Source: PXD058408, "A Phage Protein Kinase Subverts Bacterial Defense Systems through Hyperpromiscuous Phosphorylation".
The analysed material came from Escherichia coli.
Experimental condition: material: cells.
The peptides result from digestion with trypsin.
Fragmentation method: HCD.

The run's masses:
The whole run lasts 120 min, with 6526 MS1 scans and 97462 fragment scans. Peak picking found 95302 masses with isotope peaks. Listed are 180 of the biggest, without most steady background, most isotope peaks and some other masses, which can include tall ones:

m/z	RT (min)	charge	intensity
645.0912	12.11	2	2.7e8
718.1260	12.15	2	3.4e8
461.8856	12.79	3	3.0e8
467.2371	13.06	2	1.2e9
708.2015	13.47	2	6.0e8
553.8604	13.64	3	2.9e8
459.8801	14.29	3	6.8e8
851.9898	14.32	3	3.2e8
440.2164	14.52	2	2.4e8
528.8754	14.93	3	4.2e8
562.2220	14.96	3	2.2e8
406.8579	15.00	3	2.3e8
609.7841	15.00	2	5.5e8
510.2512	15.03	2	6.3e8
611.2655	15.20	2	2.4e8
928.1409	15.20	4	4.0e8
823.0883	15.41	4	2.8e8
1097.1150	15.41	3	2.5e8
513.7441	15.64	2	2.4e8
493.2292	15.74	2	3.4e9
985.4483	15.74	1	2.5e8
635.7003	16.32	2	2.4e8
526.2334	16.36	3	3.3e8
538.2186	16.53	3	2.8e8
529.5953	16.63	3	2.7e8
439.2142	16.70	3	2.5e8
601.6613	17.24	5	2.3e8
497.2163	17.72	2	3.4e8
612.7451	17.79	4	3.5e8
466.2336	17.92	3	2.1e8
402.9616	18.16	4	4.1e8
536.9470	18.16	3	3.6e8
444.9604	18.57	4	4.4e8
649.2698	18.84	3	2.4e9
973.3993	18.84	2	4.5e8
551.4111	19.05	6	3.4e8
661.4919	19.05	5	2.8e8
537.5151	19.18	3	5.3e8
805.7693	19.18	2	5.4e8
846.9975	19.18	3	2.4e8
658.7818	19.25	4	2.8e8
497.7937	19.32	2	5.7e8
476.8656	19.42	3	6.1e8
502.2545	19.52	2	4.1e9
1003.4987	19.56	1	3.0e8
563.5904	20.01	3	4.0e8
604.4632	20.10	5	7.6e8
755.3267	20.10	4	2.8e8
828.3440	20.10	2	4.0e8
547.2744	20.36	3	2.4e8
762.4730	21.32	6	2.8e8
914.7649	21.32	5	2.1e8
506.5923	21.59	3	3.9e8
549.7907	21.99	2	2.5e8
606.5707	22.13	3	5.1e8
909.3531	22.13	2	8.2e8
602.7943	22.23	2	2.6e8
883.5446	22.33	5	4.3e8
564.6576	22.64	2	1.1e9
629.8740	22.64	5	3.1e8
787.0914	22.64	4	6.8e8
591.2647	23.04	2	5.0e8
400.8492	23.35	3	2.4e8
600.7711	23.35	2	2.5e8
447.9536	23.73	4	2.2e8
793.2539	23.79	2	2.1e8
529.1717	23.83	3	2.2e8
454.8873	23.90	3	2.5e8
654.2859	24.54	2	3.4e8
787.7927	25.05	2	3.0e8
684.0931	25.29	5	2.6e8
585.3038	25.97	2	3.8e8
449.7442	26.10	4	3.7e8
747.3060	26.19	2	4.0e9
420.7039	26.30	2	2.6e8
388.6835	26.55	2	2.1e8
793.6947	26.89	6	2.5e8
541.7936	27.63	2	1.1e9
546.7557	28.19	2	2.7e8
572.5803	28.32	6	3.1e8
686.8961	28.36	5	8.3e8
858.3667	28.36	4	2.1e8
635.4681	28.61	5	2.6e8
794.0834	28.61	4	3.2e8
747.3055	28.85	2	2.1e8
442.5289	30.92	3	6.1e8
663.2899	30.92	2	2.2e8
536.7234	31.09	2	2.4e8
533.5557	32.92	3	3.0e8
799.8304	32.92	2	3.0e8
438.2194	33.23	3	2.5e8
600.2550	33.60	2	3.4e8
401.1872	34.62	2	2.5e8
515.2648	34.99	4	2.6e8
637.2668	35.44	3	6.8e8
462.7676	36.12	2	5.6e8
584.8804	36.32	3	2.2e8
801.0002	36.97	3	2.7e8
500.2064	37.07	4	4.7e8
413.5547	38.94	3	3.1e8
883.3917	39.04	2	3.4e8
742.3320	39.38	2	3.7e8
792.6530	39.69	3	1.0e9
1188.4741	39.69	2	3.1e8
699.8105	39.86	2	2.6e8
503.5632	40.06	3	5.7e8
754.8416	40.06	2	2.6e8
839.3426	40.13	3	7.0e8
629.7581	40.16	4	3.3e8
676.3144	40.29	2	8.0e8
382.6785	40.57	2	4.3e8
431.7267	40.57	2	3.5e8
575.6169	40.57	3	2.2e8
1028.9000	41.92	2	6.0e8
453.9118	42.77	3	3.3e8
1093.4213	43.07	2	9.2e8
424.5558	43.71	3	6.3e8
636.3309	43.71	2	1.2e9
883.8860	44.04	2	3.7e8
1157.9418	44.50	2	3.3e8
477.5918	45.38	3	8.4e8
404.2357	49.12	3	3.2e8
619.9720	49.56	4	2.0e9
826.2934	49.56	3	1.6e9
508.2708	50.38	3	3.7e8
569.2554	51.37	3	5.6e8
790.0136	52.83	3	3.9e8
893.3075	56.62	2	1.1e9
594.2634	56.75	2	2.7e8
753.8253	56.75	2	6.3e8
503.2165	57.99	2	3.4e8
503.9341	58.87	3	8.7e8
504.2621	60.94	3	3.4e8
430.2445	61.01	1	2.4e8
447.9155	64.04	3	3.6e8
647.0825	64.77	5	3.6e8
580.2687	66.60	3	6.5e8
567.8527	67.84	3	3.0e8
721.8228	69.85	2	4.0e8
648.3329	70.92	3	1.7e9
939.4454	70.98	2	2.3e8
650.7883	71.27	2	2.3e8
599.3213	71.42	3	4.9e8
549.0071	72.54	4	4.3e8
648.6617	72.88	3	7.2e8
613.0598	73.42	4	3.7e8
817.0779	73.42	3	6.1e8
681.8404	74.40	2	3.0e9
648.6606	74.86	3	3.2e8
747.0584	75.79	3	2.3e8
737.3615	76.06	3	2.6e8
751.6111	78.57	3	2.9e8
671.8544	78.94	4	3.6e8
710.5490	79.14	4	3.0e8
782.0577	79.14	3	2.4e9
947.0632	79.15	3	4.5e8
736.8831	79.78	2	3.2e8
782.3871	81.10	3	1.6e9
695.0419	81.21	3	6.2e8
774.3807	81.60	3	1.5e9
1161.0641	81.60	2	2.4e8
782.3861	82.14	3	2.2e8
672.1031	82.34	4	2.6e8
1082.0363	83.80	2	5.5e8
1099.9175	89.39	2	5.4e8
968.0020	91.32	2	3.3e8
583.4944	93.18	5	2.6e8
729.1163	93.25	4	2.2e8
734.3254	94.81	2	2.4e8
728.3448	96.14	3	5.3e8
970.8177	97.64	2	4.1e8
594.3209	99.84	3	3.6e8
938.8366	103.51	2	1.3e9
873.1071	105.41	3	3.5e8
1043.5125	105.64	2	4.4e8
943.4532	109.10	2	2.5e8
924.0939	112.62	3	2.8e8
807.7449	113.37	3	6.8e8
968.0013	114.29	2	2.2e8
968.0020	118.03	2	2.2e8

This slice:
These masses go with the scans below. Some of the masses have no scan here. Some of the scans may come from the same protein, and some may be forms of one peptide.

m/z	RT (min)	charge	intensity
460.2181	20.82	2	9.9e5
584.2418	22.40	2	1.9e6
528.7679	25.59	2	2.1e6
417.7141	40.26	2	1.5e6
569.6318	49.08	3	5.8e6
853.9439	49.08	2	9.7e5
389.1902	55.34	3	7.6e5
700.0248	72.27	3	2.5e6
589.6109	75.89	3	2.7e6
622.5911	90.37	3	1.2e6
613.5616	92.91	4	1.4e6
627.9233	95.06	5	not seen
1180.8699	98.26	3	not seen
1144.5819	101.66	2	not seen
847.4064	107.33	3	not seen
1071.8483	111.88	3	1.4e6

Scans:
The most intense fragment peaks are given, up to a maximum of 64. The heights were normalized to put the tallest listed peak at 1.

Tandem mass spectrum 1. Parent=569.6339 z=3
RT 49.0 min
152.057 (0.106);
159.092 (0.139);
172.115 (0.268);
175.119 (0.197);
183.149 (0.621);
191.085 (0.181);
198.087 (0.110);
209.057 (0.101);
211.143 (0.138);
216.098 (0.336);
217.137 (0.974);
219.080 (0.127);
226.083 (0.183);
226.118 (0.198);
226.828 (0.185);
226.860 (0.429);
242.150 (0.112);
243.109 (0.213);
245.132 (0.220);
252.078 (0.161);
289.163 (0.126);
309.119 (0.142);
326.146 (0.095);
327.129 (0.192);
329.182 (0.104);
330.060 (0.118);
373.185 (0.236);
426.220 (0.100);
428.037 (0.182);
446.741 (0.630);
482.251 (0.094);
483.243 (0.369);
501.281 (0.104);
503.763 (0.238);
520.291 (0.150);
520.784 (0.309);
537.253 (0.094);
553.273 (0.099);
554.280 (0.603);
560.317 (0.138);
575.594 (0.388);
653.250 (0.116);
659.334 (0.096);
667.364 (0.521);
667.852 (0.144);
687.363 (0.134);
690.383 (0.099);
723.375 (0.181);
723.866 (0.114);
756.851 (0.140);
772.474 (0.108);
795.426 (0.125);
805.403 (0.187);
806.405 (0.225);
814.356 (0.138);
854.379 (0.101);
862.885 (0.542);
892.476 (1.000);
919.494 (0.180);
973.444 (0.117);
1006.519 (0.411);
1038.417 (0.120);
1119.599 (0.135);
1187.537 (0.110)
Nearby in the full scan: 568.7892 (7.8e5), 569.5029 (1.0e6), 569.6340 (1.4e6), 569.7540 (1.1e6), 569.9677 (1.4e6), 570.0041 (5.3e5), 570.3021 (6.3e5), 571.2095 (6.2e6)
Rank 1: MLQSQINPQLAGHGGR - 0.99
Source protein: Fe/S biogenesis protein NfuA (nfuA, P63022)
Fragment annotation:
175.119,y1
198.087,int QS-H2O
216.098,int QS
217.137,a2
226.118,int PQ
242.150,int LQ
245.132,b2
289.163,y3
329.182,int LQS
426.220,y4
446.741,y9^2
483.243,y5
503.763,y10^2
537.253,y6-NH3
554.280,y6
659.334,y13-NH3^2
667.364,y7
667.852,y13^2
795.426,y8
892.476,y9
1006.519,y10
1119.599,y11

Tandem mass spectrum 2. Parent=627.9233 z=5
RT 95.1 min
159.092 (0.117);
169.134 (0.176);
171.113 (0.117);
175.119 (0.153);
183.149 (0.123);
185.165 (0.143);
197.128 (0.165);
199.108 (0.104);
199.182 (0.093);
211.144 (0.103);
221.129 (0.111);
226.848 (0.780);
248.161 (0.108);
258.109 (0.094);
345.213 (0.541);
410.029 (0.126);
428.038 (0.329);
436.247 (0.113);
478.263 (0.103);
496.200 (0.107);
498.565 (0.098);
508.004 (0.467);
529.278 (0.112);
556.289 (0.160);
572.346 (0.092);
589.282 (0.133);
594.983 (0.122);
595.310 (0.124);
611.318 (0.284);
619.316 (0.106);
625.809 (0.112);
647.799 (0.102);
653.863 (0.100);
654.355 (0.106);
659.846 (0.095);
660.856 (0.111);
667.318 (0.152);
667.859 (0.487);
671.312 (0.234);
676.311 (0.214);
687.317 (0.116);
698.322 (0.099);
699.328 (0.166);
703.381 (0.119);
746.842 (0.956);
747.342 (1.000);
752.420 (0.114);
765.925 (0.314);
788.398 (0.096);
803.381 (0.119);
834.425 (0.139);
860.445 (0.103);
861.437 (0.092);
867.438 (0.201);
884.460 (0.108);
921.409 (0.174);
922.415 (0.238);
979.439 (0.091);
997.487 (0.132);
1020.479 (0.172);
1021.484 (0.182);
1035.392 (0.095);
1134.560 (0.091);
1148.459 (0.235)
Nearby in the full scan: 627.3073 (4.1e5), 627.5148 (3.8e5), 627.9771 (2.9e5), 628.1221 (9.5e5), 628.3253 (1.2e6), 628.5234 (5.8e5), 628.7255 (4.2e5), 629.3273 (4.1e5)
Rank 1: TFAHVDPVKEPIPVIPTC(cam)HYMMGGIPTK - 0.99
Source protein: Succinate dehydrogenase flavoprotein subunit (sdhA, P0AC43)
Fragment annotation:
221.129,a2
248.161,y2
345.213,y3
496.200,int PTC(cam)H
556.289,b5
572.346,y6
611.318,b11^2
647.799,y11^2
667.859,b12^2
671.312,b6
698.322,y12^2
703.381,y7
746.842,y13^2
747.342,y13^2 iso1
765.925,b14^2
803.381,y14^2
834.425,y8
867.438,b8
997.487,y9
1134.560,y10

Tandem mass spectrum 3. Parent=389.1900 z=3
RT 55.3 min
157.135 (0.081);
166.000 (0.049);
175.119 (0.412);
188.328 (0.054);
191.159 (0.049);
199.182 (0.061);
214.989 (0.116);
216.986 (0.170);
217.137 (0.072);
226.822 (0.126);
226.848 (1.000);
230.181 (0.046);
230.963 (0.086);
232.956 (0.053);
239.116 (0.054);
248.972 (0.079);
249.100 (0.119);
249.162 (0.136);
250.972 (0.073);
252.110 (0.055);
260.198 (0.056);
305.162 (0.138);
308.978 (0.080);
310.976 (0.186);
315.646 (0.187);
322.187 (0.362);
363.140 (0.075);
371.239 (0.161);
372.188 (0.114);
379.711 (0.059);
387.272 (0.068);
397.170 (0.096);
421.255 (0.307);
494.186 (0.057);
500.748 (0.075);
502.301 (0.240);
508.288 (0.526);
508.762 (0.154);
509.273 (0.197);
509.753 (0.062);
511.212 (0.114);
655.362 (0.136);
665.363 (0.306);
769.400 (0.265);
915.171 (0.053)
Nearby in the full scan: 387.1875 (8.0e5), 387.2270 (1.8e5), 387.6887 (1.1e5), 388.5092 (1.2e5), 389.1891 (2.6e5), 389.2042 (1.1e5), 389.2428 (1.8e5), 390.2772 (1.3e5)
Rank 1: MQHNFSVFR - 0.99
Source protein: Succinate dehydrogenase flavoprotein subunit (sdhA, P0AC43)
Fragment annotation:
175.119,y1
305.162,y2-NH3
322.187,y2
397.170,b3
421.255,y3
494.186,b4-NH3
508.288,y4
508.762,y8-H2O^2
511.212,b4
655.362,y5
769.400,y6

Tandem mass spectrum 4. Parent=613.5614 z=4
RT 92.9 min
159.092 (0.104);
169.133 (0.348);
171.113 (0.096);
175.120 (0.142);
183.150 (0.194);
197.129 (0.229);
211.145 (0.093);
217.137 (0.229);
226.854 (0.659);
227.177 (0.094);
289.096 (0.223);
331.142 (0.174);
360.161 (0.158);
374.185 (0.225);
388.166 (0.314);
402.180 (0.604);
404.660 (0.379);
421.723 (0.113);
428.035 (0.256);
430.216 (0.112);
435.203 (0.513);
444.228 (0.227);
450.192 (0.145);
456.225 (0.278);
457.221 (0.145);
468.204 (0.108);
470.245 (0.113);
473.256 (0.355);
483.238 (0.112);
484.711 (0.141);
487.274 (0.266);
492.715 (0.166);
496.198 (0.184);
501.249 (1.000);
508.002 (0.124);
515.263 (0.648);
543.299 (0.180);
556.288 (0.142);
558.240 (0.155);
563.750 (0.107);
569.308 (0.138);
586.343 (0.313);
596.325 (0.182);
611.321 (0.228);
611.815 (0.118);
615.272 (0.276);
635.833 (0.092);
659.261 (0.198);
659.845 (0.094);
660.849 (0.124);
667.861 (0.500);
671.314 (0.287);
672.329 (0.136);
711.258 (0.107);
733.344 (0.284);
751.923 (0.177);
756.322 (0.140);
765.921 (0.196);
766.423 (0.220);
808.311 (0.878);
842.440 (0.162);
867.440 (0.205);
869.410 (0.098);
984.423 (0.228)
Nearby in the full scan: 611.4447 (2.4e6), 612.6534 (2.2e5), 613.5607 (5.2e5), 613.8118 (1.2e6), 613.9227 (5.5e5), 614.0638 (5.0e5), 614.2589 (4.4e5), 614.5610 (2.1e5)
Against scan 2, the neutral mass is about 684.36 Da lighter. Recurring here: scan 2's b5, b6, b8, b11^2, b12^2 and b14^2. Moved by the same mass, divided by the ion's charge: that scan's y13^2 to 404.660 (y6^2 here).
Rank 1: TFAHVDPVKEPIPVIPTC(cam)HYM - 0.99
Source protein: Succinate dehydrogenase flavoprotein subunit (sdhA, P0AC43)
Fragment annotation:
404.660,y6^2
457.221,b4
496.198,int PTC(cam)H
556.288,b5
611.321,b11^2
659.261,int PTC(cam)HY
667.861,b12^2
671.314,b6
711.258,y5
765.921,b14^2
766.423,b14^2 iso1
808.311,y6
842.440,y14^2
867.440,b8

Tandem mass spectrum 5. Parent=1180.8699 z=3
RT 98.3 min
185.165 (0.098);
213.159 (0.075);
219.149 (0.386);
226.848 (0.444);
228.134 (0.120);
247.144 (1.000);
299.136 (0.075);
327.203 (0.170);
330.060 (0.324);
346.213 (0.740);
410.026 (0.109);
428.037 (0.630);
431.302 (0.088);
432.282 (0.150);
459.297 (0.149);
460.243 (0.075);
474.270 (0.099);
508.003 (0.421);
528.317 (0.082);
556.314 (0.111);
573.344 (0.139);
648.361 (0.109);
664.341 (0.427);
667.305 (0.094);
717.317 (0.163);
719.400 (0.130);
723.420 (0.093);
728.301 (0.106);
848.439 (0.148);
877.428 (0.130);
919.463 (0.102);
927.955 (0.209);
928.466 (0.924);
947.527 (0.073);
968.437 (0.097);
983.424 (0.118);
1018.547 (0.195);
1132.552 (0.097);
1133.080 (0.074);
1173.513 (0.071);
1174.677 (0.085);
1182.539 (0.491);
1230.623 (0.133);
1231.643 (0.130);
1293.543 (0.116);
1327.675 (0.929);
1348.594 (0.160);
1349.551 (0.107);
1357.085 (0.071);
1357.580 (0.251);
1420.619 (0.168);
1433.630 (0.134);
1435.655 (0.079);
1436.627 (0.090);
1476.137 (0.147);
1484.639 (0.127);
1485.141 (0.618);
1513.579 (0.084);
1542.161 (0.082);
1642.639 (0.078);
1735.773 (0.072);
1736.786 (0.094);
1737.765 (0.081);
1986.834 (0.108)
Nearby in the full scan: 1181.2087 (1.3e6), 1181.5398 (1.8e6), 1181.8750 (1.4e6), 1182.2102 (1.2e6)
Rank 1: VFVINPGTPNAEC(cam)GVSYC(gsh)PPDAVEATDTALK - 0.40
Source protein: Fe/S biogenesis protein NfuA (nfuA, P63022), if the peptide is right
Fragment annotation:
219.149,a2
247.144,b2
327.203,int VIN
346.213,b3
431.302,a4
432.282,y4
459.297,b4
474.270,int FVIN
556.314,b5-NH3
573.344,b5
648.361,y6
664.341,y13^2
719.400,y7
848.439,y8
1018.547,y10
1230.623,y12
1327.675,y13
1357.085,y23^2
1476.137,y26-NH3^2
1484.639,y26^2
1735.773,y14
1736.786,y14 iso1

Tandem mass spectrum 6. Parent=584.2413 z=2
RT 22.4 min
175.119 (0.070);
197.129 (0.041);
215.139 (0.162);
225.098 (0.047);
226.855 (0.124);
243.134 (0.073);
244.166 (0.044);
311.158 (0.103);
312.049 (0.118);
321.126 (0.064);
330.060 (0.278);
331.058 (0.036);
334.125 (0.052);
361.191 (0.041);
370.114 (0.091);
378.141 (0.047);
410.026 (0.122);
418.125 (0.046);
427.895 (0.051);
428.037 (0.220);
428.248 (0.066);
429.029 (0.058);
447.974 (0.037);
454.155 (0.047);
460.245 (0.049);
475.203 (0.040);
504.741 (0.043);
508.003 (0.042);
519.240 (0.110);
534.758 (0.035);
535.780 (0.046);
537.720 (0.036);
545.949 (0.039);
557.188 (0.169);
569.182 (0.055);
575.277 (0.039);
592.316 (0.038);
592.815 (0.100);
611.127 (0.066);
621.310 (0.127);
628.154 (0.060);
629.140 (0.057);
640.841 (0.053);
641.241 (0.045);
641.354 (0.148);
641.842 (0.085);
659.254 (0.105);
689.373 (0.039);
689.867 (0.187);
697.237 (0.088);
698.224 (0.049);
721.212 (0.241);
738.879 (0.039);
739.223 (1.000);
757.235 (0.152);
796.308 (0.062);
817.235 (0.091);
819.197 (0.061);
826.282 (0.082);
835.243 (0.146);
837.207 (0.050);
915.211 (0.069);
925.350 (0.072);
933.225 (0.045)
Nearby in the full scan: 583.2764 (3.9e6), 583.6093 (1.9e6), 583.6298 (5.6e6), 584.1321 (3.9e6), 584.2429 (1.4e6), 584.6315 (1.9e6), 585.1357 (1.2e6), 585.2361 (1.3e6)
Rank 1: ELVQDC(gsh)R - 0.40
Source protein: Chaperone protein HscA (hscA, P0A6Z2), if the peptide is right
Fragment annotation:
175.119,y1
215.139,a2
243.134,b2
698.224,y3
826.282,y4
925.350,y5

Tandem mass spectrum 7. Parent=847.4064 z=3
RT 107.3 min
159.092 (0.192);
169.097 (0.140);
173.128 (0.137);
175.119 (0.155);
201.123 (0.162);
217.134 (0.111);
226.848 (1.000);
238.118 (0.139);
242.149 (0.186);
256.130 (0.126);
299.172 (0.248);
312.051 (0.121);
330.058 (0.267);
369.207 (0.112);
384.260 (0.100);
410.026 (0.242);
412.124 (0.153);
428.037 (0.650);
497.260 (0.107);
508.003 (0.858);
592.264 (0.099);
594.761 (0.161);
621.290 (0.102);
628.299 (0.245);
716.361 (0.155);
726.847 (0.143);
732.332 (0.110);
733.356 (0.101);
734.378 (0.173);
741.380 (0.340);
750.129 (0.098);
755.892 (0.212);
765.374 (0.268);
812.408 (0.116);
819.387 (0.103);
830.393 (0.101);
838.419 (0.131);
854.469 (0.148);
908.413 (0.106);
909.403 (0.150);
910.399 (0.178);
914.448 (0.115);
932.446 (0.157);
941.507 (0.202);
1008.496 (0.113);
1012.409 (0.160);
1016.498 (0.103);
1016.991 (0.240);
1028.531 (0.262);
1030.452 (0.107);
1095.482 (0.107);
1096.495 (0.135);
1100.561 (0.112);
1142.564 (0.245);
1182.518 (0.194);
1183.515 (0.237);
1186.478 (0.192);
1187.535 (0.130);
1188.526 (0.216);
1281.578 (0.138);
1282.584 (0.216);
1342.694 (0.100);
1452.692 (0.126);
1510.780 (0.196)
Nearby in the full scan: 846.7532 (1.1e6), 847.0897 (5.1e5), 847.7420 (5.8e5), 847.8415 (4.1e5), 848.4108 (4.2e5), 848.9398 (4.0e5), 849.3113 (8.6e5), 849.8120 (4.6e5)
Rank 1: KALQECMQHNFSVFREGDAMAK - 0.45 / GSYHLADNERNTHELTRWQGR - 0.15
Source protein: Succinate dehydrogenase flavoprotein subunit (sdhA, P0AC43), if the peptide is right
Fragment annotation, assuming the first:
201.123,y2-NH3
592.264,y6
932.446,b8
1096.495,b19^2
1183.515,b10
1188.526,b21-H2O^2

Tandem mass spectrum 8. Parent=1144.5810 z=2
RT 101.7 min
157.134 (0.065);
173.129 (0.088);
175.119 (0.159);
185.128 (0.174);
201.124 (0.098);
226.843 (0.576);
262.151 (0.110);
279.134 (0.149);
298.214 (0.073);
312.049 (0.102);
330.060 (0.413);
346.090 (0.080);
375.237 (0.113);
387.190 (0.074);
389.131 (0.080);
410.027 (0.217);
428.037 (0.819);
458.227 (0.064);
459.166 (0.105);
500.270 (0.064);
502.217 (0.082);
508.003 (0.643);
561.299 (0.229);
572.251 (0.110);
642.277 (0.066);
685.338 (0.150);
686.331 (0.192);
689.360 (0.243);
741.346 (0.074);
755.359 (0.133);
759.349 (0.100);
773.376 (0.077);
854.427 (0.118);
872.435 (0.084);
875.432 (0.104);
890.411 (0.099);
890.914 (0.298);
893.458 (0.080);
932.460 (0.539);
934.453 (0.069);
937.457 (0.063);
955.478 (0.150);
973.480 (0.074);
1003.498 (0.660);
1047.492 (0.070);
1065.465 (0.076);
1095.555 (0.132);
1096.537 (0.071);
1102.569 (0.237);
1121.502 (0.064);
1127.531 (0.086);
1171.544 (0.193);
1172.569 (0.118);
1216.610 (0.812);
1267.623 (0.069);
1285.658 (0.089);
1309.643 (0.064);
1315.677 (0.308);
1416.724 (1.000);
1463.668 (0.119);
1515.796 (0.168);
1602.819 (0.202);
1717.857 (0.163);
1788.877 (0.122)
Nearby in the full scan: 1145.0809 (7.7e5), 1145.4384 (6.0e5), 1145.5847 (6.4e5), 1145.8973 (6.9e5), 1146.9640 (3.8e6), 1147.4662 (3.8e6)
Rank 1: IALSDADSVTVNVAGWQGEISR - 0.99
Source protein: Chaperone protein HscA (hscA, P0A6Z2)
Fragment annotation:
157.134,a2
173.129,int LS-CO
175.119,y1
185.128,b2
201.124,int LS
262.151,y2
298.214,b3
375.237,y3
387.190,int ALSD
389.131,int SDAD
500.270,b5
561.299,y5
686.331,b7
689.360,y6
755.359,b8-H2O
773.376,b8
854.427,b9-H2O
872.435,b9
875.432,y7
932.460,y8
955.478,b10-H2O
973.480,b10
1003.498,y9
1102.569,y10
1216.610,y11
1285.658,b13
1315.677,y12
1416.724,y13
1515.796,y14
1602.819,y15
1717.857,y16
1788.877,y17

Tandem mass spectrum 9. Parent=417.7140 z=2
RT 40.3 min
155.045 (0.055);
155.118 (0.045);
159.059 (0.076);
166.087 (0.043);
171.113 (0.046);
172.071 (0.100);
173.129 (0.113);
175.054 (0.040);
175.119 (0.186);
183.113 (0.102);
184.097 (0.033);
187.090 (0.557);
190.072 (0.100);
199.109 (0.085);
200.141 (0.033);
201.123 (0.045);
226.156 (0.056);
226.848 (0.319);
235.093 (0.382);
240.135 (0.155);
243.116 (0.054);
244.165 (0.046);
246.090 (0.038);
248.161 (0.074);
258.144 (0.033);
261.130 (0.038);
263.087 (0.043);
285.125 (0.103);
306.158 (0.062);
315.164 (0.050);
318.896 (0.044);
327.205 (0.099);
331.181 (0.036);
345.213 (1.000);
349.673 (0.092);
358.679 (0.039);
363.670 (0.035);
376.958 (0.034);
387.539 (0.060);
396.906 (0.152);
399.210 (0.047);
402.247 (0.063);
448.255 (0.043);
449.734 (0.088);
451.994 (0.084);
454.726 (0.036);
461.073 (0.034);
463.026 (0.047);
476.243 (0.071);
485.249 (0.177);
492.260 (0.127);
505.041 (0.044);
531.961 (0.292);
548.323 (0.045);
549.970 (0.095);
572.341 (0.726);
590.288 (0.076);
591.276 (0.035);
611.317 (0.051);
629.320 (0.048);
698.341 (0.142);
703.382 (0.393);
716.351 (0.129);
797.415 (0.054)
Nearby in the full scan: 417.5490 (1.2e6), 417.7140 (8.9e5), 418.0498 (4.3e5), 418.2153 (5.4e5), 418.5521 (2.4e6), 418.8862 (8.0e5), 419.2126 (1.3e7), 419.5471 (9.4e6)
Against scan 2, the neutral mass is about 2301.17 Da lighter. Recurring here: that scan's y2, y3, y6 and y7.
Rank 1: MMGGIPTK - 0.90
Source protein: Succinate dehydrogenase flavoprotein subunit (sdhA, P0AC43)
Fragment annotation:
235.093,a2
246.090,int MGG
248.161,y2
263.087,b2
327.205,y3-H2O
345.213,y3
572.341,y6
703.382,y7

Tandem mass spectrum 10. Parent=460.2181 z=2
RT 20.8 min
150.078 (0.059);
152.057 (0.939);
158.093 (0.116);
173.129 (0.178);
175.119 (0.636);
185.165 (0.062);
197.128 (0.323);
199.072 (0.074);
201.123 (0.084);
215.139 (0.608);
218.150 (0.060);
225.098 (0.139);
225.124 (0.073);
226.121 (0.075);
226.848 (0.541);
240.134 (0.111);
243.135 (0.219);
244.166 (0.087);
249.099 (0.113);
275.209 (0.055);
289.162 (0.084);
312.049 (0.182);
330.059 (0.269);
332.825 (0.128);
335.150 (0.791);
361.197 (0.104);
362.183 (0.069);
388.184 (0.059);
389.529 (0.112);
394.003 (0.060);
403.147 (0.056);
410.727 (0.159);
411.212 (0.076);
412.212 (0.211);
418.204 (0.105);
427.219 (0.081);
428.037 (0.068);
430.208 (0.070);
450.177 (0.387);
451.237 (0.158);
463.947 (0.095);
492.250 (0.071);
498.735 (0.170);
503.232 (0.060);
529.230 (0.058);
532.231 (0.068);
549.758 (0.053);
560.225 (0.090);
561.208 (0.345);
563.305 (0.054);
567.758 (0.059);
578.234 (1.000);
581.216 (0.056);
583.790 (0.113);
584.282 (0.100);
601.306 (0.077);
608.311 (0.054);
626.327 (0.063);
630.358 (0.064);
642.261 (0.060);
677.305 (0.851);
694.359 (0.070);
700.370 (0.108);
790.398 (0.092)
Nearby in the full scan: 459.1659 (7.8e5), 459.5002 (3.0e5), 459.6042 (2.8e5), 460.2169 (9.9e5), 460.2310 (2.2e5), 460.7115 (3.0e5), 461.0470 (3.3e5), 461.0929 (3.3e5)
Rank 1: ELVQDC(cam)R - 0.99
Source protein: Chaperone protein HscA (hscA, P0A6Z2)
Fragment annotation:
158.093,y1-NH3
175.119,y1
215.139,a2
225.124,b2-H2O
243.135,b2
335.150,y2
450.177,y3
560.225,y4-H2O
561.208,y4-NH3
578.234,y4
677.305,y5

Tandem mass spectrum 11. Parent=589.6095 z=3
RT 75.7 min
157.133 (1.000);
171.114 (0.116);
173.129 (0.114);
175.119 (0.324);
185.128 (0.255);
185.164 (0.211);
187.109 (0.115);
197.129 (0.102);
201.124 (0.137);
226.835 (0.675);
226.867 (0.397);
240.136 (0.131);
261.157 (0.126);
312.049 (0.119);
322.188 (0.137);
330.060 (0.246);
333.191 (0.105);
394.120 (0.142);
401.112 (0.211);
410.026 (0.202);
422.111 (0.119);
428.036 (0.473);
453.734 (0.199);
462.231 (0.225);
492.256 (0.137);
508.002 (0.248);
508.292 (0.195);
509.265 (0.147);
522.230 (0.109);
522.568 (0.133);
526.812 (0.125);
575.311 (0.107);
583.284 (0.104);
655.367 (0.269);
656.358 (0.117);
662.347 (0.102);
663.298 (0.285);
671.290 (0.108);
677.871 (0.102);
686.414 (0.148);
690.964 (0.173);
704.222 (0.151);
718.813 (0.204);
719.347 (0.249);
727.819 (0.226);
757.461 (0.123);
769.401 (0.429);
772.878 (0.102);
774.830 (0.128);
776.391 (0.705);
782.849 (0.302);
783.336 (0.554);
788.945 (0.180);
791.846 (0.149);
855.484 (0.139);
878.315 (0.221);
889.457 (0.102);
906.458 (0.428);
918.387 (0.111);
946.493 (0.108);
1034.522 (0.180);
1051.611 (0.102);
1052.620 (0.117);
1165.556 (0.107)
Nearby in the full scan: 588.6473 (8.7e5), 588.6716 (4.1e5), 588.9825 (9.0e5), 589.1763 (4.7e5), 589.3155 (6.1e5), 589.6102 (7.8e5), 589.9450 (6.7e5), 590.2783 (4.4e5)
Compared with scan 3, this peptide measures about 601.26 Da heavier. Shared peaks include that scan's y1, y2, y4, y5 and y6.
Rank 1: ALQEC(cam)MQHNFSVFR - 0.99
Source protein: Succinate dehydrogenase flavoprotein subunit (sdhA, P0AC43)
Fragment annotation:
157.133,a2
175.119,y1
185.128,b2
322.188,y2
453.734,y7^2
508.292,y4
583.284,y9^2
655.367,y5
663.298,y10^2
718.813,y11-H2O^2
727.819,y11^2
769.401,y6
782.849,y12-H2O^2
783.336,y12-NH3^2
791.846,y12^2
906.458,y7
1034.522,y8
1165.556,y9

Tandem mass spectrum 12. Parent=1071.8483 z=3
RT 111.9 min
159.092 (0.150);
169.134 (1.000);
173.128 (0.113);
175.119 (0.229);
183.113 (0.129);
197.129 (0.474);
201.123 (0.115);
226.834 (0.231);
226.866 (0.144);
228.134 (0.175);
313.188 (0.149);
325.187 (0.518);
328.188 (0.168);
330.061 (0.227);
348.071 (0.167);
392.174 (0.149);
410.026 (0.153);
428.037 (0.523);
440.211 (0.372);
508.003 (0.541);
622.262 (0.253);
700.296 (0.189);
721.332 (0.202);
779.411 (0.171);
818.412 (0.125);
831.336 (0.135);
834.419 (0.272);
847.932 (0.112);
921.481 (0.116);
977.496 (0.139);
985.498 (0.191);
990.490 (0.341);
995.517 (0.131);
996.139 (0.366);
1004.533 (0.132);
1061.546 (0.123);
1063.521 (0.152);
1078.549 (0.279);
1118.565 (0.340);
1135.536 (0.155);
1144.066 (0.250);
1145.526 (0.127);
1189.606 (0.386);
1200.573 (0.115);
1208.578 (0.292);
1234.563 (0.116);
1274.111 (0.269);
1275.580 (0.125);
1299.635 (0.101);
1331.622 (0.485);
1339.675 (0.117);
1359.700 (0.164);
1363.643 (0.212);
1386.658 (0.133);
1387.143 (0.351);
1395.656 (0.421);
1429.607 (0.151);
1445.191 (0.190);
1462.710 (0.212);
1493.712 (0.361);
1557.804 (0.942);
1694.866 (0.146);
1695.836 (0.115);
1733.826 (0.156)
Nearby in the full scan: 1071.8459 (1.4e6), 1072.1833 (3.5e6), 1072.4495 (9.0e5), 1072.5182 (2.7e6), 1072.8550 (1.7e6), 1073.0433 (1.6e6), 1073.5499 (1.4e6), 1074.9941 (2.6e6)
Rank 1: AGVPVQDMEMWQFHPTGIAGAGVLVTEGC(cam)R - 0.99
Source protein: Succinate dehydrogenase flavoprotein subunit (sdhA, P0AC43)
Fragment annotation:
159.092,W immonium
169.134,int VP-CO
173.128,int VT-CO
175.119,y1
183.113,int VT-H2O
197.129,int VP
201.123,int VT
228.134,b3
313.188,int IAGA
325.187,b4
392.174,y3
622.262,y5
700.296,int PVQDME
721.332,y6
779.411,y16^2
834.419,y7
847.932,y17^2
921.481,y18^2
985.498,y19^2
990.490,y9
996.139,y27^3
1061.546,y10
1078.549,y20^2
1118.565,y11
1135.536,y21-NH3^2
1144.066,y21^2
1189.606,y12
1208.578,y22^2
1274.111,y23^2
1331.622,y24^2
1359.700,y14
1386.658,y25-H2O^2
1387.143,y25-NH3^2
1395.656,y25^2
1445.191,y26^2
1493.712,y27^2
1557.804,y16
1694.866,y17

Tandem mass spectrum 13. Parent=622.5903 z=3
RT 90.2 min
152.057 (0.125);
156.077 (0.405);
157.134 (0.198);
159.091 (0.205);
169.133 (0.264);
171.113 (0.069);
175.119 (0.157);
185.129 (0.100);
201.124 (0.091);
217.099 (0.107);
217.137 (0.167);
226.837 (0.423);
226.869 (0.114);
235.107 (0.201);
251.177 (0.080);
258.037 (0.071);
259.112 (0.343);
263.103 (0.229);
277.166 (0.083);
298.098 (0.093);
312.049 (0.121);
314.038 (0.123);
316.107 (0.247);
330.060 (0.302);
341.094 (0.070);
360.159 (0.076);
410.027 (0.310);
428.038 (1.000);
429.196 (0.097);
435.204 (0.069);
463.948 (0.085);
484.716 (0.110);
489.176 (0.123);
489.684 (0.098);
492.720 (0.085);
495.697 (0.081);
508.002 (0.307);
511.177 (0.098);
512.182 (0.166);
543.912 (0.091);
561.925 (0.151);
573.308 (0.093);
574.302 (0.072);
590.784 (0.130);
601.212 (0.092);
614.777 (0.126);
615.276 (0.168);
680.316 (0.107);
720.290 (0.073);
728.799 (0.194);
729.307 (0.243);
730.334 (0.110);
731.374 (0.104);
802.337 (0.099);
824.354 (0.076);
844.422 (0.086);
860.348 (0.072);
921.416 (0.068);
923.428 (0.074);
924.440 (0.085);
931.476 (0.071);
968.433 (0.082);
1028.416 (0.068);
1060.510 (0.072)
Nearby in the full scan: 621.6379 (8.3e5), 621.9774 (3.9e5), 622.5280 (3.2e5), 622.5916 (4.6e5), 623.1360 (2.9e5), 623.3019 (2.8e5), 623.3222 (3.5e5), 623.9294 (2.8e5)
Rank 1: FDFPDRDDENWLC(cam)H - 0.99
Source protein: Succinate dehydrogenase flavoprotein subunit (sdhA, P0AC43)
Fragment annotation:
156.077,y1
159.091,W immonium
235.107,a2
263.103,b2
298.098,y2-H2O
316.107,y2
360.159,int DFP
429.196,y3
495.697,b8-H2O^2
615.276,y4
720.290,y11-NH3^2
728.799,y11^2
729.307,y5
802.337,y12^2

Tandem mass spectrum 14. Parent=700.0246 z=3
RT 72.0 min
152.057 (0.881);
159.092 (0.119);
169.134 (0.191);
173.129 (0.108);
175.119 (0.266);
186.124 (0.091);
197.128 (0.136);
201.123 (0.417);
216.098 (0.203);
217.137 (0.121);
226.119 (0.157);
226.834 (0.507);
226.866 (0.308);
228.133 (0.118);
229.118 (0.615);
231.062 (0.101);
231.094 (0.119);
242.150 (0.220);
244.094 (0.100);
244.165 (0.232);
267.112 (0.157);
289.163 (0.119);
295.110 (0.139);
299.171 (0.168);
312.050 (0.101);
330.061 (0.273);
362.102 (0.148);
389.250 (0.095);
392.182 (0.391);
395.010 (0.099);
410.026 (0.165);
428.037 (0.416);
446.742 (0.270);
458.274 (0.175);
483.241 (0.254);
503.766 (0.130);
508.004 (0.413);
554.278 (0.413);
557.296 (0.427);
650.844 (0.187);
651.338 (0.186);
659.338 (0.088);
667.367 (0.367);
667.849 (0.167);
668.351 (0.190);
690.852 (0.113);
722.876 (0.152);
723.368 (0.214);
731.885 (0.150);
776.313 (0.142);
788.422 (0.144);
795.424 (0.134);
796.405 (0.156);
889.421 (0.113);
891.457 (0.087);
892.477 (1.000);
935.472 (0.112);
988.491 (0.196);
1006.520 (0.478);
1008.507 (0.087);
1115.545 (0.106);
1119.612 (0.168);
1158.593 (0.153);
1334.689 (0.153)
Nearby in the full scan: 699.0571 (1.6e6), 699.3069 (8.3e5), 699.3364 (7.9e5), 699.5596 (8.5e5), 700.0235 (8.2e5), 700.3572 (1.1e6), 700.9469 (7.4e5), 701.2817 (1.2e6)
Compared with scan 1, this peptide measures about 391.17 Da heavier. Recurring here: that scan's y7, y8, y9, y9^2, y10, y10^2, y11 and y13^2.
Rank 1: VEYMLQSQINPQLAGHGGR - 0.99
Source protein: Fe/S biogenesis protein NfuA (nfuA, P63022)
Fragment annotation:
175.119,y1
201.123,a2
216.098,int QS
226.119,int PQ
228.133,int IN
229.118,b2
242.150,int LQ
289.163,y3
295.110,int YM
392.182,b3
446.742,y9^2
483.241,y5
503.766,y10^2
554.278,y6
659.338,y13-NH3^2
667.367,y7
667.849,y13^2
668.351,y13^2 iso1
722.876,y14-H2O^2
723.368,y14-NH3^2
731.885,y14^2
788.422,y15^2
795.424,y8
892.477,y9
935.472,y17^2
1006.520,y10
1119.612,y11
1334.689,y13

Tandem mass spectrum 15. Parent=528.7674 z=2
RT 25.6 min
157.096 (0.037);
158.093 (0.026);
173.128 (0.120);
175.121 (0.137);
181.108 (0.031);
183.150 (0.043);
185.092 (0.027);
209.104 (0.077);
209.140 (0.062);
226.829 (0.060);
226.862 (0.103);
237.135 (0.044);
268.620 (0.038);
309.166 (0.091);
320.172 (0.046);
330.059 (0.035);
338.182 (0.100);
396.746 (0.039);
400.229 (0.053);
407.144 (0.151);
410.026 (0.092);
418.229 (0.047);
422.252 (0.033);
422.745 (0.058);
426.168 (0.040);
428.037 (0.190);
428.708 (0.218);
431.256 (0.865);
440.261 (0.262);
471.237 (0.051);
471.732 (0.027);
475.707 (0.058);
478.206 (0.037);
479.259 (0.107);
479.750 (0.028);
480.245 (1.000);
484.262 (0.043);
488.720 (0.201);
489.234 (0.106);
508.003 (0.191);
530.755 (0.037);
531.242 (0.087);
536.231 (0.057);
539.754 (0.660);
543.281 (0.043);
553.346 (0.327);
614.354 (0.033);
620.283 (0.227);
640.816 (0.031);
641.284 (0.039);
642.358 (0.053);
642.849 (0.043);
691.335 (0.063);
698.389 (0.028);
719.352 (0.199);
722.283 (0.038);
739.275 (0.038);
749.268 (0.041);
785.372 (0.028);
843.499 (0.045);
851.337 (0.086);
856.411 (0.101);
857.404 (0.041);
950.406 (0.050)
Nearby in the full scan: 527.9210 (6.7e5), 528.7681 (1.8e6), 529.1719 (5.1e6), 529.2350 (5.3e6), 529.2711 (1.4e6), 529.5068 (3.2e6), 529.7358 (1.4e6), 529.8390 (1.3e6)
Rank 1: SIHVMQGER - 0.99
Source protein: Chaperone protein HscA (hscA, P0A6Z2)
Fragment annotation:
158.093,y1-NH3
173.128,a2
175.121,y1
320.172,b3-H2O
338.182,b3
428.708,y7^2
471.237,y4-H2O
620.283,y5
719.352,y6
856.411,y7

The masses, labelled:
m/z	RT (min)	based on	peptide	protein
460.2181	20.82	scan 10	ELVQDC(cam)R	hscA
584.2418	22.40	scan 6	ELVQDC(gsh)R (only a guess)	hscA, if the peptide is right
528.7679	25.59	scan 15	SIHVMQGER	hscA
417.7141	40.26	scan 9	MMGGIPTK	sdhA
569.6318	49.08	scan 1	MLQSQINPQLAGHGGR	nfuA
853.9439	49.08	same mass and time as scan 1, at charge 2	MLQSQINPQLAGHGGR	nfuA
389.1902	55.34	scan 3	MQHNFSVFR	sdhA
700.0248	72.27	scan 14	VEYMLQSQINPQLAGHGGR	nfuA
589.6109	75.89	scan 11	ALQEC(cam)MQHNFSVFR	sdhA
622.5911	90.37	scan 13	FDFPDRDDENWLC(cam)H	sdhA
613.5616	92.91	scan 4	TFAHVDPVKEPIPVIPTC(cam)HYM	sdhA
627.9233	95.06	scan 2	TFAHVDPVKEPIPVIPTC(cam)HYMMGGIPTK	sdhA
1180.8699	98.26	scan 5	VFVINPGTPNAEC(cam)GVSYC(gsh)PPDAVEATDTALK (only a guess)	nfuA, if the peptide is right
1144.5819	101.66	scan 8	IALSDADSVTVNVAGWQGEISR	hscA
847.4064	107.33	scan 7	KALQECMQHNFSVFREGDAMAK (only a guess)	sdhA, if the peptide is right
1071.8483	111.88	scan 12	AGVPVQDMEMWQFHPTGIAGAGVLVTEGC(cam)R	sdhA

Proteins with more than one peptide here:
- Scans 1 and 14: 2 peptides of Fe/S biogenesis protein NfuA (nfuA, P63022). These scans cover residues 111-129 of its 191 residues. Scan 5 may belong here too.
- Scans 2, 3, 4, 9, 11, 12 and 13: 7 peptides of Succinate dehydrogenase flavoprotein subunit (sdhA, P0AC43). These scans cover residues 229-258, 336-363, 462-475 and 543-556 of its 588 residues. Scan 7 may belong here too.
- Scans 8, 10 and 15: 3 peptides of Chaperone protein HscA (hscA, P0A6Z2). These scans cover residues 276-297 and 434-449 of its 616 residues. Scan 6 may belong here too.